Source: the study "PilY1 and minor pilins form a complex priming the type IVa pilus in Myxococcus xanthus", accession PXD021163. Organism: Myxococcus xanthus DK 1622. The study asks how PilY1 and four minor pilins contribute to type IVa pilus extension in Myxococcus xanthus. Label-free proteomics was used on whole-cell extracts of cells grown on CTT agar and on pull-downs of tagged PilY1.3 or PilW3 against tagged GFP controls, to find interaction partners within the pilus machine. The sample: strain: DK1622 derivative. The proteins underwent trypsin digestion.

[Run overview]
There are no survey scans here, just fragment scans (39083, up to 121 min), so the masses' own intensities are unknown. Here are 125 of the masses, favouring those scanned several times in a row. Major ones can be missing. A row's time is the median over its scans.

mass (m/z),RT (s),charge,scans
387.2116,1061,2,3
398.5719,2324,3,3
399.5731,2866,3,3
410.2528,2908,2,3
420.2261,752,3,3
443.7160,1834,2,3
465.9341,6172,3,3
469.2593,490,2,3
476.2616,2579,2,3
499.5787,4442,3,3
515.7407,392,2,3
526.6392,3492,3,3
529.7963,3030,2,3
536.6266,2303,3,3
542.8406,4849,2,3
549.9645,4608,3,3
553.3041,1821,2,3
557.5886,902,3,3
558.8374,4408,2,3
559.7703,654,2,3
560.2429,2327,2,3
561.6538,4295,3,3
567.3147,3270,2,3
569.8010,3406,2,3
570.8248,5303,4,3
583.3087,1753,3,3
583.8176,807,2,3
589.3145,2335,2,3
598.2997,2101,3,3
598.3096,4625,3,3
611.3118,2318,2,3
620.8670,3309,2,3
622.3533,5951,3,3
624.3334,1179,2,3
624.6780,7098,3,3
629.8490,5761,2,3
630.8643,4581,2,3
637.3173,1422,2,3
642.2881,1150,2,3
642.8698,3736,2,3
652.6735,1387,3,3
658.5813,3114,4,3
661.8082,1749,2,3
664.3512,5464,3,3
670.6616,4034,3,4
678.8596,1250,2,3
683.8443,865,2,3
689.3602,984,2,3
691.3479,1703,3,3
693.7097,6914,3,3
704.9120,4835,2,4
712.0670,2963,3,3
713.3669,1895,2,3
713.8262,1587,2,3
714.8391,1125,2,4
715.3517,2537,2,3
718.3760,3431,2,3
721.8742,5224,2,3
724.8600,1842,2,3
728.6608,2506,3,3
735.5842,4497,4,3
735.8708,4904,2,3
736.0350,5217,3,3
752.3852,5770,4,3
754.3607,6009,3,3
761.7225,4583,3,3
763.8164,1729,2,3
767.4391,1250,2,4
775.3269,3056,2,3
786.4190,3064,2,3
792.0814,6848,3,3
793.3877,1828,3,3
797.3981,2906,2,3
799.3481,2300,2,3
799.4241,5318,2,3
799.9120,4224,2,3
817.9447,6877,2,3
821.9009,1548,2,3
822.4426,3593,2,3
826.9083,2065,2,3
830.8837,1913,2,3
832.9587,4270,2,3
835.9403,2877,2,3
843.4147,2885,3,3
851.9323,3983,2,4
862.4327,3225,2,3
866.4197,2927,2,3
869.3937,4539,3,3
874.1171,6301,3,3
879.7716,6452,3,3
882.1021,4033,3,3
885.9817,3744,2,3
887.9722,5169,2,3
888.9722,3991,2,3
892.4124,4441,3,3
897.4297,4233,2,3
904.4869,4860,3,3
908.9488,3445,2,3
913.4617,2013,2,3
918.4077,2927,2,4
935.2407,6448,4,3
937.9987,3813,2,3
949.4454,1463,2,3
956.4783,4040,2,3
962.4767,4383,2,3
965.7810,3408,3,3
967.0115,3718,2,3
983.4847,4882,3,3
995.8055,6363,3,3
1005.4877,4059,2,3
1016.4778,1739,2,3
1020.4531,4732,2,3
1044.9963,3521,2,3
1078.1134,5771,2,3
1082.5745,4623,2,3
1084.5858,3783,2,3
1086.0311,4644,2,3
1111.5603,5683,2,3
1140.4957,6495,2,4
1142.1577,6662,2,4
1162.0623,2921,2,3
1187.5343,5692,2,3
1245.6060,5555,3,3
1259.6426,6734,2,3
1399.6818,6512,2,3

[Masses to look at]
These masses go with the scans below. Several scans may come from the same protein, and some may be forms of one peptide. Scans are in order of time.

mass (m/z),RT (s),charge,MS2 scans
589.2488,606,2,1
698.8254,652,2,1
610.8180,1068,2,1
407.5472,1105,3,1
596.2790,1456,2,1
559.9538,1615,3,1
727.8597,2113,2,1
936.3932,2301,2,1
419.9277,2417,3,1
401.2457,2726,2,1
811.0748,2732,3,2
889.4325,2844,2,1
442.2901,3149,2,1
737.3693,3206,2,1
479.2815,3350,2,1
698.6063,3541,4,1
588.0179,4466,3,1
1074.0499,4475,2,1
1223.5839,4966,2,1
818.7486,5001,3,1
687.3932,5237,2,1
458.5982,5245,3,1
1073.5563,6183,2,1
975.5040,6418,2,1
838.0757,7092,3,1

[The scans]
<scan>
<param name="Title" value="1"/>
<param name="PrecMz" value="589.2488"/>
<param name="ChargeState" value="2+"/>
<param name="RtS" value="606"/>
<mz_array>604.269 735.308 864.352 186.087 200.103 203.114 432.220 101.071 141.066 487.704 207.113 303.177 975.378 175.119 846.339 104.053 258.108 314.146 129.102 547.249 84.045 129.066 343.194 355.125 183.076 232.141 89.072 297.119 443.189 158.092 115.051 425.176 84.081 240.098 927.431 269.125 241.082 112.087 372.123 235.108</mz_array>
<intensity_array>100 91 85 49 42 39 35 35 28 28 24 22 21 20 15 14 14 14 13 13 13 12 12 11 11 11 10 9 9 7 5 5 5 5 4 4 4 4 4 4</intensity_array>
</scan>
Likeliest peptide: GGAQEMGDEAGR
Match confidence: near certain
From: Tetratricopeptide repeat protein (MXAN_0021, Q1DGB9)
What each peak is: 175.119 [y1], 232.141 [y2], 303.177 [y3], 432.220 [y4], 547.249 [y5], 604.269 [y6], 735.308 [y7], 864.352 [y8], 115.051 [b2], 186.087 [b3], 314.146 [b4], 443.189 [b5], 846.339 [y8-18], 975.378 [y9-17], 487.704 [y9-18^2+], 297.119 [b4-17], 425.176 [b5-18], 158.092 [a3], 129.066 [internal-GA], 200.103 [internal-AQ], 240.098 [internal-QE-18], 258.108 [internal-QE], 84.045 [imm(E-18)], 101.071 [imm(Q)], 104.053 [imm(M)], 112.087 [imm(R-17)]

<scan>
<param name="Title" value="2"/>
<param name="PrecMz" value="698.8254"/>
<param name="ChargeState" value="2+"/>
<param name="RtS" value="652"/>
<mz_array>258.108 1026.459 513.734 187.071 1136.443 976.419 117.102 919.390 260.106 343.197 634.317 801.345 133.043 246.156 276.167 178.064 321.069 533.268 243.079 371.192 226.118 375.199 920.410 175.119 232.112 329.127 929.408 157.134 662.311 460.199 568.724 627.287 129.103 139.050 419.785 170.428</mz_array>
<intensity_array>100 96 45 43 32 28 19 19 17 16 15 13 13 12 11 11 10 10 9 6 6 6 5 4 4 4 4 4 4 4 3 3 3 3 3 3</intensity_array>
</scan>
Likeliest peptide: GEALPQSSHDEAR
Match confidence: near certain
From: Tetratricopeptide repeat protein (MXAN_0021, Q1DGB9)
What each peak is: 175.119 [y1], 246.156 [y2], 375.199 [y3], 627.287 [y5], 801.345 [y7], 929.408 [y8], 1026.459 [y9], 513.734 [y9^2+], 187.071 [b2], 258.108 [b3], 371.192 [b4], 343.197 [a4], 226.118 [internal-PQ]

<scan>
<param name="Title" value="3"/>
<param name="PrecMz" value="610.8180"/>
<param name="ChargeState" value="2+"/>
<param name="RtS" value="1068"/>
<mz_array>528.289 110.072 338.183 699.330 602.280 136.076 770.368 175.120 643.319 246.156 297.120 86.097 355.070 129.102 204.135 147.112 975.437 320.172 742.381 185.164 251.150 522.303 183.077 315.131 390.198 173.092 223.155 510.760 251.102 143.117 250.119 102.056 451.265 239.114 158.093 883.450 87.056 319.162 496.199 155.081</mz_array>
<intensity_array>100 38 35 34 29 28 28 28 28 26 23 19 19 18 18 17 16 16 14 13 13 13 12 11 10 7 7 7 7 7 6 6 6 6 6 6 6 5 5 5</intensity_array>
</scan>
Likeliest peptide: VTHIAPPDADGK
Match confidence: near certain
From: Peptidase M14 domain-containing protein (MXAN_5214, Q1D1V7)
What each peak is: 147.112 [y1], 204.135 [y2], 319.162 [y3], 390.198 [y4], 602.280 [y6], 699.330 [y7], 770.368 [y8], 883.450 [y9], 510.760 [y10^2+], 338.183 [b3], 451.265 [b4], 522.303 [b5], 129.102 [y1-18], 320.172 [b3-18], 223.155 [internal-HI-28], 239.114 [internal-TH], 251.150 [internal-HI], 86.097 [imm(L/I)], 110.072 [imm(H)]
Likely co-fragmented peptide: EANYVDPQQR (2+), giving 175.120 [y1], 315.131 [b3], 528.289 [y4], 643.319 [y5], 742.381 [y6]

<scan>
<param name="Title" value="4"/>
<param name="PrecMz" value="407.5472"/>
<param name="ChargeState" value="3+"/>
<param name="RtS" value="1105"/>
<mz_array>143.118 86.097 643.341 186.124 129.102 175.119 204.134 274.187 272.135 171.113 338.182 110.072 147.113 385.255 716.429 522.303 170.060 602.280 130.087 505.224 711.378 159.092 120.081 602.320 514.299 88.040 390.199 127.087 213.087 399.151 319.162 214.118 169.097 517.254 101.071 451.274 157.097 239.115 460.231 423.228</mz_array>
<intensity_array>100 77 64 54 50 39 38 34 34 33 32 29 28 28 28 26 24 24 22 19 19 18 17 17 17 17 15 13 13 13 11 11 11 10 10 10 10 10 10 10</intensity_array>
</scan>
Same neutral mass as scan 3, in a different charge state. Recurring here: scan 3's b3, b5, y1, y2, y3, y4 and y6.
Likeliest peptide: VTHIAPPDADGK
Match confidence: near certain
From: Peptidase M14 domain-containing protein (MXAN_5214, Q1D1V7)
What each peak is: 147.113 [y1], 204.134 [y2], 319.162 [y3], 390.199 [y4], 505.224 [y5], 602.280 [y6], 338.182 [b3], 522.303 [b5], 129.102 [y1-18], 130.087 [y1-17], 186.124 [y2-18], 399.151 [internal-PDAD], 86.097 [imm(L/I)], 88.040 [imm(D)], 110.072 [imm(H)]

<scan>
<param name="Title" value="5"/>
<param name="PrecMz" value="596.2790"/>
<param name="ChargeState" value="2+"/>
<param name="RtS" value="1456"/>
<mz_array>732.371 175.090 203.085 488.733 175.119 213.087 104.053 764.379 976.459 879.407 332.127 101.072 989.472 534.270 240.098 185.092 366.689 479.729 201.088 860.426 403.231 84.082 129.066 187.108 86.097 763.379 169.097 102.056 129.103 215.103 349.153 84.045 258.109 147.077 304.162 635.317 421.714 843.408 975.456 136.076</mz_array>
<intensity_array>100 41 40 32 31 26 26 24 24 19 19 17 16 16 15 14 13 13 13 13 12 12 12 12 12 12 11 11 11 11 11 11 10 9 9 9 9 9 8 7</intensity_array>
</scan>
Likeliest peptide: MAEQPTMVER
Match confidence: near certain
From: Tetratricopeptide repeat protein (MXAN_0021, Q1DGB9)
What each peak is: 175.119 [y1], 304.162 [y2], 403.231 [y3], 534.270 [y4], 635.317 [y5], 732.371 [y6], 366.689 [y6^2+], 860.426 [y7], 989.472 [y8], 203.085 [b2], 332.127 [b3], 843.408 [y7-17], 421.714 [y7-18^2+], 175.090 [a2], 201.088 [internal-AE], 240.098 [internal-EQ-18], 258.109 [internal-EQ], 84.045 [imm(E-18)], 101.072 [imm(Q)], 102.056 [imm(E)], 104.053 [imm(M)]

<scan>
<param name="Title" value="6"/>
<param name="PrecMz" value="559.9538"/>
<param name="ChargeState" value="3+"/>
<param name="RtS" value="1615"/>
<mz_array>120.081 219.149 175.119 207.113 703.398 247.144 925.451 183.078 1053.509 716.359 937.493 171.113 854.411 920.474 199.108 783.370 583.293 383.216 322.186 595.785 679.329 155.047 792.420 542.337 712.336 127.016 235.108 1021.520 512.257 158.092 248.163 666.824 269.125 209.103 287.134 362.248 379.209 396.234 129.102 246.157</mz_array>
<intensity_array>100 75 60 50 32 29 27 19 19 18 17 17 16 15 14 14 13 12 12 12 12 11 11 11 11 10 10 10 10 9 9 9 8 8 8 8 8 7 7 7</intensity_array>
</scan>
Likeliest peptide: FVVAAHQAAAEAEHAR
Match confidence: near certain
From: Uncharacterized protein (MXAN_3383, Q1D6Z3)
What each peak is: 175.119 [y1], 246.157 [y2], 383.216 [y3], 512.257 [y4], 583.293 [y5], 712.336 [y6], 783.370 [y7], 854.411 [y8], 925.451 [y9], 1053.509 [y10], 595.785 [y11^2+], 666.824 [y13^2+], 716.359 [y14^2+], 247.144 [b2], 158.092 [y1-17], 219.149 [a2], 171.113 [internal-VA], 209.103 [internal-AH], 379.209 [internal-VAAH], 120.081 [imm(F)]

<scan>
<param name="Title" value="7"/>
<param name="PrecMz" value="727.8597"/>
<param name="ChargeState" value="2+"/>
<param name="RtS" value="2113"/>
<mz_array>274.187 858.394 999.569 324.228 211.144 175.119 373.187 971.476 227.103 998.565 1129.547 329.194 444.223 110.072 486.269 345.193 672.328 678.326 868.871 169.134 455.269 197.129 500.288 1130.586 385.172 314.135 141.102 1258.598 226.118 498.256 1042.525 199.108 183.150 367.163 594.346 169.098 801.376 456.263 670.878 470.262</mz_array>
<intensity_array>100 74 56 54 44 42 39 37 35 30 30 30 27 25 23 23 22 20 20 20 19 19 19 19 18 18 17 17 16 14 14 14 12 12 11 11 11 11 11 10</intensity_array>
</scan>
Likeliest peptide: VPESALGEGEPDVR
Match confidence: near certain
From: Uncharacterized protein (MXAN_3383, Q1D6Z3)
What each peak is: 175.119 [y1], 274.187 [y2], 486.269 [y4], 672.328 [y6], 801.376 [y7], 858.394 [y8], 971.476 [y9], 1042.525 [y10], 1129.547 [y11], 1258.598 [y12], 678.326 [y13^2+], 197.129 [b2], 169.134 [a2], 199.108 [internal-PE-28], 227.103 [internal-PE], 314.135 [internal-PES], 385.172 [internal-PESA], 498.256 [internal-PESAL]

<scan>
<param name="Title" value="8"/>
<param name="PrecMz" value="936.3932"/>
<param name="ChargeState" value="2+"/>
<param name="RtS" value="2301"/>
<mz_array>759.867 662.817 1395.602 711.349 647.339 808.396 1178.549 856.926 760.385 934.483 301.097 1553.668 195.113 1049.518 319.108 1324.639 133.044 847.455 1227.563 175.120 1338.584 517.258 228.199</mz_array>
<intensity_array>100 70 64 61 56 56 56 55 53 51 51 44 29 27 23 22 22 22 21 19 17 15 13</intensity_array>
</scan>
Likeliest peptide: ASC[+57.0215]GTGC[+57.0215]EDSSIEETLR
Match confidence: near certain
From: Lipoprotein (MXAN_6418, Q1CYI1)
What each peak is: 175.120 [y1], 647.339 [y5], 847.455 [y7], 934.483 [y8], 1049.518 [y9], 1178.549 [y10], 1338.584 [y11], 1395.602 [y12], 1553.668 [y14], 319.108 [b3], 301.097 [b3-18], 133.044 [imm(C(cam))]

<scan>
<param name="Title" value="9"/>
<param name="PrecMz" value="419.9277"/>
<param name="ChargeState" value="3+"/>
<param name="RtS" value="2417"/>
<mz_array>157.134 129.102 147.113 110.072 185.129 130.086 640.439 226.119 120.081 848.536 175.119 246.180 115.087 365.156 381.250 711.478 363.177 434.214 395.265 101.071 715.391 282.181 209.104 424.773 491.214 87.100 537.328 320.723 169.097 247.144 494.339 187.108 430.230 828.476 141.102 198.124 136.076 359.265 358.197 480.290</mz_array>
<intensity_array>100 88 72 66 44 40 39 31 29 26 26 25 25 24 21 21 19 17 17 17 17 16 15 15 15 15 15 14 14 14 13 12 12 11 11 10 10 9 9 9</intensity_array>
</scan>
Likeliest peptide: LAPQHAPALLVK
Match confidence: near certain
From: Tetratricopeptide repeat protein (MXAN_0021, Q1DGB9)
What each peak is: 147.113 [y1], 246.180 [y2], 359.265 [y3], 640.439 [y6], 320.723 [y6^2+], 711.478 [y7], 848.536 [y8], 424.773 [y8^2+], 537.328 [y10^2+], 185.129 [b2], 282.181 [b3], 715.391 [b7], 358.197 [b7^2+], 129.102 [y1-18], 130.086 [y1-17], 480.290 [y9-17^2+], 157.134 [a2], 141.102 [internal-AP-28], 169.097 [internal-AP], 198.124 [internal-PQ-28], 209.104 [internal-HA], 226.119 [internal-PQ], 363.177 [internal-PQH], 395.265 [internal-PALL], 434.214 [internal-APQH], 101.071 [imm(Q)], 110.072 [imm(H)]

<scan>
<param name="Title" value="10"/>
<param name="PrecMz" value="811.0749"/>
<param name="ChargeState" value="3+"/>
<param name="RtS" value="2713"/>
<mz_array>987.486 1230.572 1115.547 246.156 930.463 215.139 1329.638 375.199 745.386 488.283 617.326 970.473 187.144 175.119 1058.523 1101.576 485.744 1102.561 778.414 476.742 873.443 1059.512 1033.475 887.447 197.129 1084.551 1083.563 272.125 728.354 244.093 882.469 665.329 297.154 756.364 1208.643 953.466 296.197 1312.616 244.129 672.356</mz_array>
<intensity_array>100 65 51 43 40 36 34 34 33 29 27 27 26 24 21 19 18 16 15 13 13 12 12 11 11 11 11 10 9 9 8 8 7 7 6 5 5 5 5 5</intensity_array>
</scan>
Likeliest peptide: unidentified
Part of the spectrum fits: ITVDKDNTTIVDGAGGQQEIEAR (3+), giving 175.119 [y1], 215.139 [b2], 246.156 [y2], 375.199 [y3], 488.283 [y4], 617.326 [y5], 672.356 [b6], 745.386 [y6], 873.443 [y7], 887.447 [b8], 930.463 [y8], 987.486 [y9], 1058.523 [y10], 1101.576 [b10], 1115.547 [y11], 1230.572 [y12], 1329.638 [y13]

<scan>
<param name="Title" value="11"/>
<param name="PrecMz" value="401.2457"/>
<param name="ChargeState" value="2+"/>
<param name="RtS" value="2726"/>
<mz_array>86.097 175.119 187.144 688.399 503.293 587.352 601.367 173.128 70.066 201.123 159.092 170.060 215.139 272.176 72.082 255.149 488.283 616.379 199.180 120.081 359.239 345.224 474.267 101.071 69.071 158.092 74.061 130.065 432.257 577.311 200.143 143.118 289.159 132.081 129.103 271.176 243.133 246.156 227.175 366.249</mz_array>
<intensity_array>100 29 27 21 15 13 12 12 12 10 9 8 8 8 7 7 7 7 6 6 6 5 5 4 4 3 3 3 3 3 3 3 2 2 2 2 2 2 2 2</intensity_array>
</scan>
Likeliest peptide: ISLELAR
Match confidence: very likely
Close rivals: TLLEGLR (long shot)
More than one peptide fits the precursor and some of the fragments.
From: Thioesterase domain protein (MXAN_3486, Q1D6P2)
What each peak is (top candidate): 175.119 [y1], 246.156 [y2], 359.239 [y3], 488.283 [y4], 601.367 [y5], 688.399 [y6], 201.123 [b2], 158.092 [y1-17], 173.128 [a2], 215.139 [internal-LE-28], 243.133 [internal-LE], 86.097 [imm(L/I)]

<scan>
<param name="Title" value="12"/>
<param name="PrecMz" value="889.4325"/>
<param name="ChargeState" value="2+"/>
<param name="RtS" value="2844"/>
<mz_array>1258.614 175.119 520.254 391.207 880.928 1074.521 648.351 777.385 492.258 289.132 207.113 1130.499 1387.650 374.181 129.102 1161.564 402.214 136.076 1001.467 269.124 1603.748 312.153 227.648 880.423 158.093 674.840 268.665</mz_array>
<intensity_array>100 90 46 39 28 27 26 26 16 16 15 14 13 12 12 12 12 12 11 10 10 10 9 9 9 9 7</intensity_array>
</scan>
Likeliest peptide: SFREPSPAEESAALMR
Match confidence: very likely
From: Peptidase M14 domain-containing protein (MXAN_5214, Q1D1V7)
What each peak is: 175.119 [y1], 648.351 [y6], 777.385 [y7], 1074.521 [y10], 1161.564 [y11], 1258.614 [y12], 1387.650 [y13], 391.207 [b3], 520.254 [b4], 1001.467 [b9], 1130.499 [b10], 1603.748 [b15], 158.093 [y1-17], 289.132 [y2-17], 402.214 [y3-17], 374.181 [b3-17], 207.113 [a2], 492.258 [a4], 880.423 [precursor-18^2+], 880.928 [precursor-17^2+]

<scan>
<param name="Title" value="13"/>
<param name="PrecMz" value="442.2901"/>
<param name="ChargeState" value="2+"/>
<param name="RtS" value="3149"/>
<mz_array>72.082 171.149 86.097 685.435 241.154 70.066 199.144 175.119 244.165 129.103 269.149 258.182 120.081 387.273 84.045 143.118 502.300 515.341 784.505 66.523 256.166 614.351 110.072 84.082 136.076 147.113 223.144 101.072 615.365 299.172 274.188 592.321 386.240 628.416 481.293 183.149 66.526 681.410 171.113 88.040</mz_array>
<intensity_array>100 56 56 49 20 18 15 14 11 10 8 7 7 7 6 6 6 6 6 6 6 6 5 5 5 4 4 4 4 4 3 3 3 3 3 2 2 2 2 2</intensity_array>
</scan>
Likeliest peptide: VVGLQLVR
Match confidence: near certain
From: Tetratricopeptide repeat protein (MXAN_0021, Q1DGB9)
What each peak is: 175.119 [y1], 274.188 [y2], 387.273 [y3], 628.416 [y5], 685.435 [y6], 784.505 [y7], 199.144 [b2], 256.166 [b3], 171.149 [a2], 143.118 [internal-GL-28], 171.113 [internal-GL], 299.172 [internal-GLQ], 72.082 [imm(V)], 84.045 [imm(Q-17)], 86.097 [imm(L/I)], 101.072 [imm(Q)]

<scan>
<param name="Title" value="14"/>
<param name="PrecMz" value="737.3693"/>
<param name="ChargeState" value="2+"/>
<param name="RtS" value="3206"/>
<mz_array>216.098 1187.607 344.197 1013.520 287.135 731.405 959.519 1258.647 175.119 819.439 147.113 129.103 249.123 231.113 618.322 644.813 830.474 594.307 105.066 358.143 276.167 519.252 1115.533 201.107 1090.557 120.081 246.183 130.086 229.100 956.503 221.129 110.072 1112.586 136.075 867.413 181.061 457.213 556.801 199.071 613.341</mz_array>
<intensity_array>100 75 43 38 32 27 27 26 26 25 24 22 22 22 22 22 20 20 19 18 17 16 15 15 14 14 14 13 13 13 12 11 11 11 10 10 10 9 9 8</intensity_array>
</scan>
Likeliest peptide: SQAPMEVLVQTDR
Match confidence: near certain
From: Tetratricopeptide repeat protein (MXAN_0021, Q1DGB9)
What each peak is: 175.119 [y1], 519.252 [y4], 618.322 [y5], 731.405 [y6], 830.474 [y7], 959.519 [y8], 1090.557 [y9], 1187.607 [y10], 594.307 [y10^2+], 1258.647 [y11], 216.098 [b2], 287.135 [b3], 199.071 [b2-17], 201.107 [internal-PM-28], 229.100 [internal-PM], 358.143 [internal-PME], 457.213 [internal-PMEV]
Likely co-fragmented peptide: FTLVGHSMGGQLVK (2+), giving 147.113 [y1], 246.183 [y2], 249.123 [b2], 819.439 [y8], 956.503 [y9], 1013.520 [y10], 1112.586 [y11], 1115.533 [b11]

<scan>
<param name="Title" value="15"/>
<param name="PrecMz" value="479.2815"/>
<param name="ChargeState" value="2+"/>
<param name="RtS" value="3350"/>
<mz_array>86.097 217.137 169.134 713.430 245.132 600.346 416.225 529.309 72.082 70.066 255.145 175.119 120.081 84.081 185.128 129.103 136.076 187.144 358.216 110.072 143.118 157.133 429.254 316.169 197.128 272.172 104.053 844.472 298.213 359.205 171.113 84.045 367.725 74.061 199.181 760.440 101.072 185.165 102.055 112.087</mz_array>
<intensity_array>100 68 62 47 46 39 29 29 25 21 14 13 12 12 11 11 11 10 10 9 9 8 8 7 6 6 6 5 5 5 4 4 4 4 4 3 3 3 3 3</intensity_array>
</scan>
Likeliest peptide: LMLALGSPR
Match confidence: near certain
From: Tetratricopeptide repeat protein (MXAN_0021, Q1DGB9)
What each peak is: 175.119 [y1], 272.172 [y2], 359.205 [y3], 416.225 [y4], 529.309 [y5], 600.346 [y6], 713.430 [y7], 844.472 [y8], 245.132 [b2], 358.216 [b3], 429.254 [b4], 255.145 [y2-17], 217.137 [a2], 143.118 [internal-LG-28], 157.133 [internal-LA-28], 171.113 [internal-LG], 185.128 [internal-LA], 298.213 [internal-LAL], 316.169 [internal-MLA], 70.066 [imm(P)], 86.097 [imm(L/I)], 104.053 [imm(M)], 112.087 [imm(R-17)]

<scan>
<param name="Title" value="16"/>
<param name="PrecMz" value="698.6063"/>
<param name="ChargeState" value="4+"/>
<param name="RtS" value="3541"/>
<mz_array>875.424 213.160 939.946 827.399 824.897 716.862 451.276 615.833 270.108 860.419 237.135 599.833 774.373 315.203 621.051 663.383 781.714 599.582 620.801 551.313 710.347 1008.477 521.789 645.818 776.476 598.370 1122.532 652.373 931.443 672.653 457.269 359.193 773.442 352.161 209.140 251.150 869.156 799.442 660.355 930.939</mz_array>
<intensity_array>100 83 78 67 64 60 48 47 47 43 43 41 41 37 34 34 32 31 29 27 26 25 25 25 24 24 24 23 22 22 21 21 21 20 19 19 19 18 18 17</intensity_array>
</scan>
Likeliest peptide: VLVHVDLHETTDSDEAEFRPALAAR
Match confidence: near certain
From: Peptidase M14 domain-containing protein (MXAN_5214, Q1D1V7)
What each peak is: 598.370 [y6], 451.276 [y8^2+], 551.313 [y10^2+], 615.833 [y11^2+], 716.862 [y13^2+], 774.373 [y14^2+], 824.897 [y15^2+], 875.424 [y16^2+], 939.946 [y17^2+], 1008.477 [y18^2+], 672.653 [y18^3+], 710.347 [y19^3+], 1122.532 [y20^2+], 781.714 [y21^3+], 827.399 [y22^3+], 620.801 [y22^4+], 860.419 [y23^3+], 213.160 [b2], 663.383 [b6], 457.269 [b8^2+], 521.789 [b9^2+], 930.939 [y17-18^2+], 209.140 [internal-VH-28], 237.135 [internal-VH], 251.150 [internal-LH], 352.161 [internal-HVD], 621.051 [y22^4+ M+1], 931.443 [y17-18^2+ M+1]

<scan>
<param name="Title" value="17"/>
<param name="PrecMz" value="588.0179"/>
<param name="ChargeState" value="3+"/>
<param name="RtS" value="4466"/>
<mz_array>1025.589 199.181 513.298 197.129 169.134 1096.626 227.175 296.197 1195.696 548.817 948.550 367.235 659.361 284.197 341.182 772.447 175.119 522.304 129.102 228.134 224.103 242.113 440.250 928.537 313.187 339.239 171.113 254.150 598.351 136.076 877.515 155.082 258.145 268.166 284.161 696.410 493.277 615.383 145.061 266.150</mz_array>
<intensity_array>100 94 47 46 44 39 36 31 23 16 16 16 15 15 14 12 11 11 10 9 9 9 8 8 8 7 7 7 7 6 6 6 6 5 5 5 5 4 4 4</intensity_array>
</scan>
Likeliest peptide: IIGSPVVAPGVIHYALR
Match confidence: near certain
From: Peptidase M14 domain-containing protein (MXAN_5214, Q1D1V7)
What each peak is: 175.119 [y1], 522.304 [y4], 659.361 [y5], 772.447 [y6], 928.537 [y8], 1025.589 [y9], 513.298 [y9^2+], 1096.626 [y10], 548.817 [y10^2+], 1195.696 [y11], 598.351 [y11^2+], 696.410 [y13^2+], 227.175 [b2], 284.197 [b3], 199.181 [a2], 145.061 [internal-GS], 155.082 [internal-PG], 169.134 [internal-PV-28], 171.113 [internal-IG], 197.129 [internal-PV], 224.103 [internal-GSP-18], 242.113 [internal-GSP], 254.150 [internal-PGV], 258.145 [internal-IGS], 266.150 [internal-SPV-18], 268.166 [internal-VAP], 284.161 [internal-SPV], 296.197 [internal-PVV], 341.182 [internal-GSPV], 367.235 [internal-PVVA], 136.076 [imm(Y)]

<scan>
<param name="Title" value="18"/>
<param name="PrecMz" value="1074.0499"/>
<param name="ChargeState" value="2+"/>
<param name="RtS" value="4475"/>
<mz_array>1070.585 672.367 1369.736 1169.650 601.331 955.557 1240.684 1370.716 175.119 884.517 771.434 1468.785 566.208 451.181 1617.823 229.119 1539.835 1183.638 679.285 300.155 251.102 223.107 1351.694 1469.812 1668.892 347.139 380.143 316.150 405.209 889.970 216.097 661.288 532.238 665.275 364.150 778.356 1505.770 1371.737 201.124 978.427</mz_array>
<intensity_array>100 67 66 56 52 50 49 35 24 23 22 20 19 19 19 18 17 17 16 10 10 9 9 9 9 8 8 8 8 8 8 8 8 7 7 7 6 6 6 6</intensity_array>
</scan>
Likeliest peptide: LDSYEAVEAVN[+0.9840]ALVAPVTER
Match confidence: near certain
From: Uncharacterized protein (MXAN_3383, Q1D6Z3)
What each peak is: 175.119 [y1], 405.209 [y3], 601.331 [y5], 672.367 [y6], 771.434 [y7], 884.517 [y8], 955.557 [y9], 1070.585 [y10], 1169.650 [y11], 1240.684 [y12], 1369.736 [y13], 1468.785 [y14], 1539.835 [y15], 1668.892 [y16], 229.119 [b2], 316.150 [b3], 679.285 [b6], 778.356 [b7], 978.427 [b9], 661.288 [b6-18], 201.124 [a2], 223.107 [internal-SY-28], 251.102 [internal-SY], 300.155 [internal-EAV], 364.150 [internal-YEA], 380.143 [internal-SYE], 451.181 [internal-SYEA]

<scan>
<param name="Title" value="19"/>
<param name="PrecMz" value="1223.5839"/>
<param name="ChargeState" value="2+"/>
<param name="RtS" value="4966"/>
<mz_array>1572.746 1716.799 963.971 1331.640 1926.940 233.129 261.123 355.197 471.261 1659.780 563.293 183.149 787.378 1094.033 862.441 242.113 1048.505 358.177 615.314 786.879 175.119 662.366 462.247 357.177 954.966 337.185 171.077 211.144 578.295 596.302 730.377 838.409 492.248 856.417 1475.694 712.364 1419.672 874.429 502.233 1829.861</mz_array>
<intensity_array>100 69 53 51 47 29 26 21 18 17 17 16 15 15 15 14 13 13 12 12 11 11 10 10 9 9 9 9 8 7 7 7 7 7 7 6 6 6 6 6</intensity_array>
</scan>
Likeliest peptide: STAPYPIGSPGSPWGEAEVTTWR
Match confidence: near certain
From: Peptidase M14 domain-containing protein (MXAN_5214, Q1D1V7)
What each peak is: 175.119 [y1], 462.247 [y3], 563.293 [y4], 662.366 [y5], 862.441 [y7], 1048.505 [y9], 1331.640 [y11], 1475.694 [y13], 1572.746 [y14], 786.879 [y14^2+], 1659.780 [y15], 1716.799 [y16], 1926.940 [y18], 963.971 [y18^2+], 1094.033 [y20^2+], 357.177 [b4], 730.377 [b7], 874.429 [b9], 954.966 [y18-18^2+], 171.077 [b2-18], 242.113 [b3-18], 502.233 [b5-18], 712.364 [b7-18], 856.417 [b9-18], 183.149 [internal-PI-28], 211.144 [internal-PI], 233.129 [internal-PY-28], 261.123 [internal-PY], 355.197 [internal-PIGS], 358.177 [internal-PYP], 471.261 [internal-PYPI], 615.314 [internal-PYPIGS], 787.378 [y14^2+ M+1]

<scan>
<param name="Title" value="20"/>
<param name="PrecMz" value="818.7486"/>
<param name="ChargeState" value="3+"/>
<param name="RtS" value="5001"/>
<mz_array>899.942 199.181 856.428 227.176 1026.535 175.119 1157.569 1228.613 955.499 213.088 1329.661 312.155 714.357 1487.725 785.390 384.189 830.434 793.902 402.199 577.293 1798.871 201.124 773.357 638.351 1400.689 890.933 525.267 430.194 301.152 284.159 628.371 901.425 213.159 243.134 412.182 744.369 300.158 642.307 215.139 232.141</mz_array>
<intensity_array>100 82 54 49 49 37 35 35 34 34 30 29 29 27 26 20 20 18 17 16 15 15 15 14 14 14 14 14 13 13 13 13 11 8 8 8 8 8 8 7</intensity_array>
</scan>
Likeliest peptide: LLEGSGVPDVSATAMAVAAHSVTDR
Match confidence: near certain
From: Tetratricopeptide repeat protein (MXAN_0021, Q1DGB9)
What each peak is: 175.119 [y1], 577.293 [y5], 714.357 [y6], 785.390 [y7], 856.428 [y8], 955.499 [y9], 1026.535 [y10], 1157.569 [y11], 1228.613 [y12], 1329.661 [y13], 1400.689 [y14], 1487.725 [y15], 744.369 [y15^2+], 793.902 [y16^2+], 1798.871 [y18], 899.942 [y18^2+], 227.176 [b2], 890.933 [y18-18^2+], 638.351 [b7-18], 199.181 [a2], 201.124 [internal-VT], 213.088 [internal-PD], 215.139 [internal-LE-28], 243.134 [internal-LE], 300.158 [internal-LEG], 301.152 [internal-GSGV], 312.155 [internal-VPD]

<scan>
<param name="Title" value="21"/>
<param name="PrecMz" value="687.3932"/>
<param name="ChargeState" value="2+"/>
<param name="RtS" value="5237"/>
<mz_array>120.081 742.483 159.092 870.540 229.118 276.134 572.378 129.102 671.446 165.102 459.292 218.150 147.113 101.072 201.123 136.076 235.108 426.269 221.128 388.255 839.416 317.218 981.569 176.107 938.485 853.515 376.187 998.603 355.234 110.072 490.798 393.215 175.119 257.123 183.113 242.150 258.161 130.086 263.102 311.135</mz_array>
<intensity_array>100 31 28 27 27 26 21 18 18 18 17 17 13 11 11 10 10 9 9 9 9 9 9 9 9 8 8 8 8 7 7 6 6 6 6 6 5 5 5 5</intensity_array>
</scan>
Likeliest peptide: LDFQQAVIAAVAK
Match confidence: near certain
From: Peptidase M14 domain-containing protein (MXAN_5214, Q1D1V7)
What each peak is: 147.113 [y1], 218.150 [y2], 317.218 [y3], 388.255 [y4], 459.292 [y5], 572.378 [y6], 671.446 [y7], 742.483 [y8], 870.540 [y9], 998.603 [y10], 229.118 [b2], 376.187 [b3], 129.102 [y1-18], 130.086 [y1-17], 853.515 [y9-17], 981.569 [y10-17], 201.123 [a2], 235.108 [internal-DF-28], 242.150 [internal-AAV], 257.123 [internal-QQ], 263.102 [internal-DF], 276.134 [internal-FQ], 355.234 [internal-AVIA], 101.072 [imm(Q)], 120.081 [imm(F)]

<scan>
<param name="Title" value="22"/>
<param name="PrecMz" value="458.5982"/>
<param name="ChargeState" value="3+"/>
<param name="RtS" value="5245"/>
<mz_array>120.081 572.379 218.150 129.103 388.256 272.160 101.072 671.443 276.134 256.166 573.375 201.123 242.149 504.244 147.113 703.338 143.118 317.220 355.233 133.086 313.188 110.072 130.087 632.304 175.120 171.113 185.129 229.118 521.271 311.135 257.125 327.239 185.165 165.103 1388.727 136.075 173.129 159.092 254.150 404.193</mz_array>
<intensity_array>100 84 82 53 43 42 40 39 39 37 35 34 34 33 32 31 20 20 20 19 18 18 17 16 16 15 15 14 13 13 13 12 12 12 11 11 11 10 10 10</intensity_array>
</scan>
The same neutral mass as scan 21, in a different charge state and at about the same time. Shared peaks include scan 21's b2, y1, y2, y3, y4, y6 and y7.
Likeliest peptide: LDFQQAVIAAVAK
Match confidence: near certain
From: Peptidase M14 domain-containing protein (MXAN_5214, Q1D1V7)
What each peak is: 147.113 [y1], 218.150 [y2], 317.220 [y3], 388.256 [y4], 572.379 [y6], 671.443 [y7], 229.118 [b2], 504.244 [b4], 632.304 [b5], 703.338 [b6], 129.103 [y1-18], 130.087 [y1-17], 201.123 [a2], 143.118 [internal-AV-28], 171.113 [internal-AV], 185.129 [internal-IA], 242.149 [internal-AAV], 256.166 [internal-IAA], 257.125 [internal-QQ], 276.134 [internal-FQ], 313.188 [internal-AAVA], 355.233 [internal-AVIA], 404.193 [internal-FQQ], 101.072 [imm(Q)], 120.081 [imm(F)]

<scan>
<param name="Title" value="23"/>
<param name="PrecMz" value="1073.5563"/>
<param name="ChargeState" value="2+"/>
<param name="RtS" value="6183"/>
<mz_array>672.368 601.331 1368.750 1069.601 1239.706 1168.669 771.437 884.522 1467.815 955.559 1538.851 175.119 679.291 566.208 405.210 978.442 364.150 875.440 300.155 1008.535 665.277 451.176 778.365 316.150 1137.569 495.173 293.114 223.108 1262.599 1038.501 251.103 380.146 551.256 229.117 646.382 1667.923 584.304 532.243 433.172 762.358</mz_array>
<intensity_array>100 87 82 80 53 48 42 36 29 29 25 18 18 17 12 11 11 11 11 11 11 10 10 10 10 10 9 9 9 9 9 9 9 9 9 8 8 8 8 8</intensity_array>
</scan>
Relative to scan 18, the neutral mass is about 0.99 Da lighter. Recurring here: that scan's b9, y1, y3, y5, y6, y7, y8 and y9. Shifted by that mass: scan 18's y10 to 1069.601, y11 to 1168.669, y12 to 1239.706, y13 to 1368.750, y14 to 1467.815.
Likeliest peptide: LDSYEAVEAVNALVAPVTER
Match confidence: near certain
From: Uncharacterized protein (MXAN_3383, Q1D6Z3)
What each peak is: 175.119 [y1], 405.210 [y3], 601.331 [y5], 672.368 [y6], 771.437 [y7], 884.522 [y8], 955.559 [y9], 1069.601 [y10], 1168.669 [y11], 1239.706 [y12], 1368.750 [y13], 1467.815 [y14], 1538.851 [y15], 229.117 [b2], 316.150 [b3], 679.291 [b6], 778.365 [b7], 978.442 [b9], 1262.599 [b12], 584.304 [y5-17], 223.108 [internal-SY-28], 251.103 [internal-SY], 293.114 [internal-YE], 300.155 [internal-EAV], 364.150 [internal-YEA], 380.146 [internal-SYE], 495.173 [internal-DSYE]

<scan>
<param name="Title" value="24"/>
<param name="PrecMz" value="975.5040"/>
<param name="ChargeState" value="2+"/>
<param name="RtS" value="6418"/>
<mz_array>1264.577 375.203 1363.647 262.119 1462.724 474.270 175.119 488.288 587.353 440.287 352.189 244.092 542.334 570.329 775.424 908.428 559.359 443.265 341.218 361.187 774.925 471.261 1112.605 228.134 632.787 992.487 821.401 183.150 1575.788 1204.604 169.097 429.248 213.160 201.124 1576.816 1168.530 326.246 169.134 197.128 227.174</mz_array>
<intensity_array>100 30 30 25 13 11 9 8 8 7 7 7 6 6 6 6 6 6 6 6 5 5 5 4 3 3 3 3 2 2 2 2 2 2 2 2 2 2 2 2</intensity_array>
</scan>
Likeliest peptide: FNLLVVPC[+57.0215]VSPWAYER
Match confidence: near certain
From: Peptidase M14 domain-containing protein (MXAN_5214, Q1D1V7)
What each peak is: 175.119 [y1], 821.401 [y6], 908.428 [y7], 1264.577 [y10], 632.787 [y10^2+], 1363.647 [y11], 1462.724 [y12], 1575.788 [y13], 262.119 [b2], 375.203 [b3], 488.288 [b4], 587.353 [b5], 471.261 [b4-17], 570.329 [b5-17], 559.359 [a5], 169.134 [internal-VP-28], 197.128 [internal-VP], 213.160 [internal-LV], 227.174 [internal-LL], 228.134 [internal-NL], 326.246 [internal-LLV], 341.218 [internal-NLL], 440.287 [internal-NLLV]

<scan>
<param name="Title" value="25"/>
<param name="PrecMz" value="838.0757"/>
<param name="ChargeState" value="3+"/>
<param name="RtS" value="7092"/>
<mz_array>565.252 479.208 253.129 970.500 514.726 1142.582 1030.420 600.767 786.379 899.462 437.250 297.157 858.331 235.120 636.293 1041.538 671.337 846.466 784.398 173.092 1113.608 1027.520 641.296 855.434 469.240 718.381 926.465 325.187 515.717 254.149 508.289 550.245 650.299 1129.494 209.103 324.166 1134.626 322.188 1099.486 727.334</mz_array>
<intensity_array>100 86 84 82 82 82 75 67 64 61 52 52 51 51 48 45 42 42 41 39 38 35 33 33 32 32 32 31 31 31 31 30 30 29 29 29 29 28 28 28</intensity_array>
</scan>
Likeliest peptide: ATPAQC[+57.0215]SDAQVAAVTAALDYALAHP
Match confidence: near certain
From: Peptidase M14 domain-containing protein (MXAN_5214, Q1D1V7)
What each peak is: 253.129 [y2], 324.166 [y3], 437.250 [y4], 508.289 [y5], 786.379 [y7], 899.462 [y8], 970.500 [y9], 1041.538 [y10], 1142.582 [y11], 173.092 [b2], 469.240 [b5], 1030.420 [b10], 1129.494 [b11], 235.120 [y2-18], 297.157 [internal-PAQ], 322.188 [internal-LAH]

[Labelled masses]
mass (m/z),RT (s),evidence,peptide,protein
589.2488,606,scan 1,GGAQEMGDEAGR,Tetratricopeptide repeat protein (Q1DGB9)
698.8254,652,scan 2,GEALPQSSHDEAR,Tetratricopeptide repeat protein (Q1DGB9)
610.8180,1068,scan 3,VTHIAPPDADGK,Peptidase M14 domain-containing protein (Q1D1V7)
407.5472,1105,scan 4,VTHIAPPDADGK,Peptidase M14 domain-containing protein (Q1D1V7)
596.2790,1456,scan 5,MAEQPTMVER,Tetratricopeptide repeat protein (Q1DGB9)
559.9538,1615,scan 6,FVVAAHQAAAEAEHAR,Uncharacterized protein (Q1D6Z3)
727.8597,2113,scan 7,VPESALGEGEPDVR,Uncharacterized protein (Q1D6Z3)
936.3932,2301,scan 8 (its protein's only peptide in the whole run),ASC[+57.0215]GTGC[+57.0215]EDSSIEETLR,Lipoprotein (Q1CYI1) (rests on one peptide)
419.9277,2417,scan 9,LAPQHAPALLVK,Tetratricopeptide repeat protein (Q1DGB9)
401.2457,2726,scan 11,ISLELAR,Thioesterase domain protein (Q1D6P2)
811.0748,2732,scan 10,unknown,-
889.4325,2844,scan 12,SFREPSPAEESAALMR,Peptidase M14 domain-containing protein (Q1D1V7)
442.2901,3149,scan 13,VVGLQLVR,Tetratricopeptide repeat protein (Q1DGB9)
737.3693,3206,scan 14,SQAPMEVLVQTDR,Tetratricopeptide repeat protein (Q1DGB9)
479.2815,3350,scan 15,LMLALGSPR,Tetratricopeptide repeat protein (Q1DGB9)
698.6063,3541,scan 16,VLVHVDLHETTDSDEAEFRPALAAR,Peptidase M14 domain-containing protein (Q1D1V7)
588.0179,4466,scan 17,IIGSPVVAPGVIHYALR,Peptidase M14 domain-containing protein (Q1D1V7)
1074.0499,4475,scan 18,LDSYEAVEAVN[+0.9840]ALVAPVTER,Uncharacterized protein (Q1D6Z3)
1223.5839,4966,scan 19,STAPYPIGSPGSPWGEAEVTTWR,Peptidase M14 domain-containing protein (Q1D1V7)
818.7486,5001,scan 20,LLEGSGVPDVSATAMAVAAHSVTDR,Tetratricopeptide repeat protein (Q1DGB9)
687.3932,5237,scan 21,LDFQQAVIAAVAK,Peptidase M14 domain-containing protein (Q1D1V7)
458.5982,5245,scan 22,LDFQQAVIAAVAK,Peptidase M14 domain-containing protein (Q1D1V7)
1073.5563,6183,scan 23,LDSYEAVEAVNALVAPVTER,Uncharacterized protein (Q1D6Z3)
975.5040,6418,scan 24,FNLLVVPC[+57.0215]VSPWAYER,Peptidase M14 domain-containing protein (Q1D1V7)
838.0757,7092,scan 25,ATPAQC[+57.0215]SDAQVAAVTAALDYALAHP,Peptidase M14 domain-containing protein (Q1D1V7)

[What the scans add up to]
- Scans 1, 2, 5, 9, 13, 14, 15 and 20: 8 peptides of Tetratricopeptide repeat protein (MXAN_0021, Q1DGB9). These scans cover residues 107-119, 142-153, 252-260, 291-303, 370-394 and 429-458 of its 521 residues.
- Scans 3, 4, 12, 16, 17, 19, 21, 22, 24 and 25: 8 peptides of Peptidase M14 domain-containing protein (MXAN_5214, Q1D1V7). These scans cover residues 2-24, 112-127, 141-156, 165-189, 214-255 and 281-305 of its 305 residues.
- Scans 6, 7, 18 and 23: 3 peptides of Uncharacterized protein (MXAN_3383, Q1D6Z3). These scans cover residues 99-114, 158-177 and 215-228 of its 357 residues.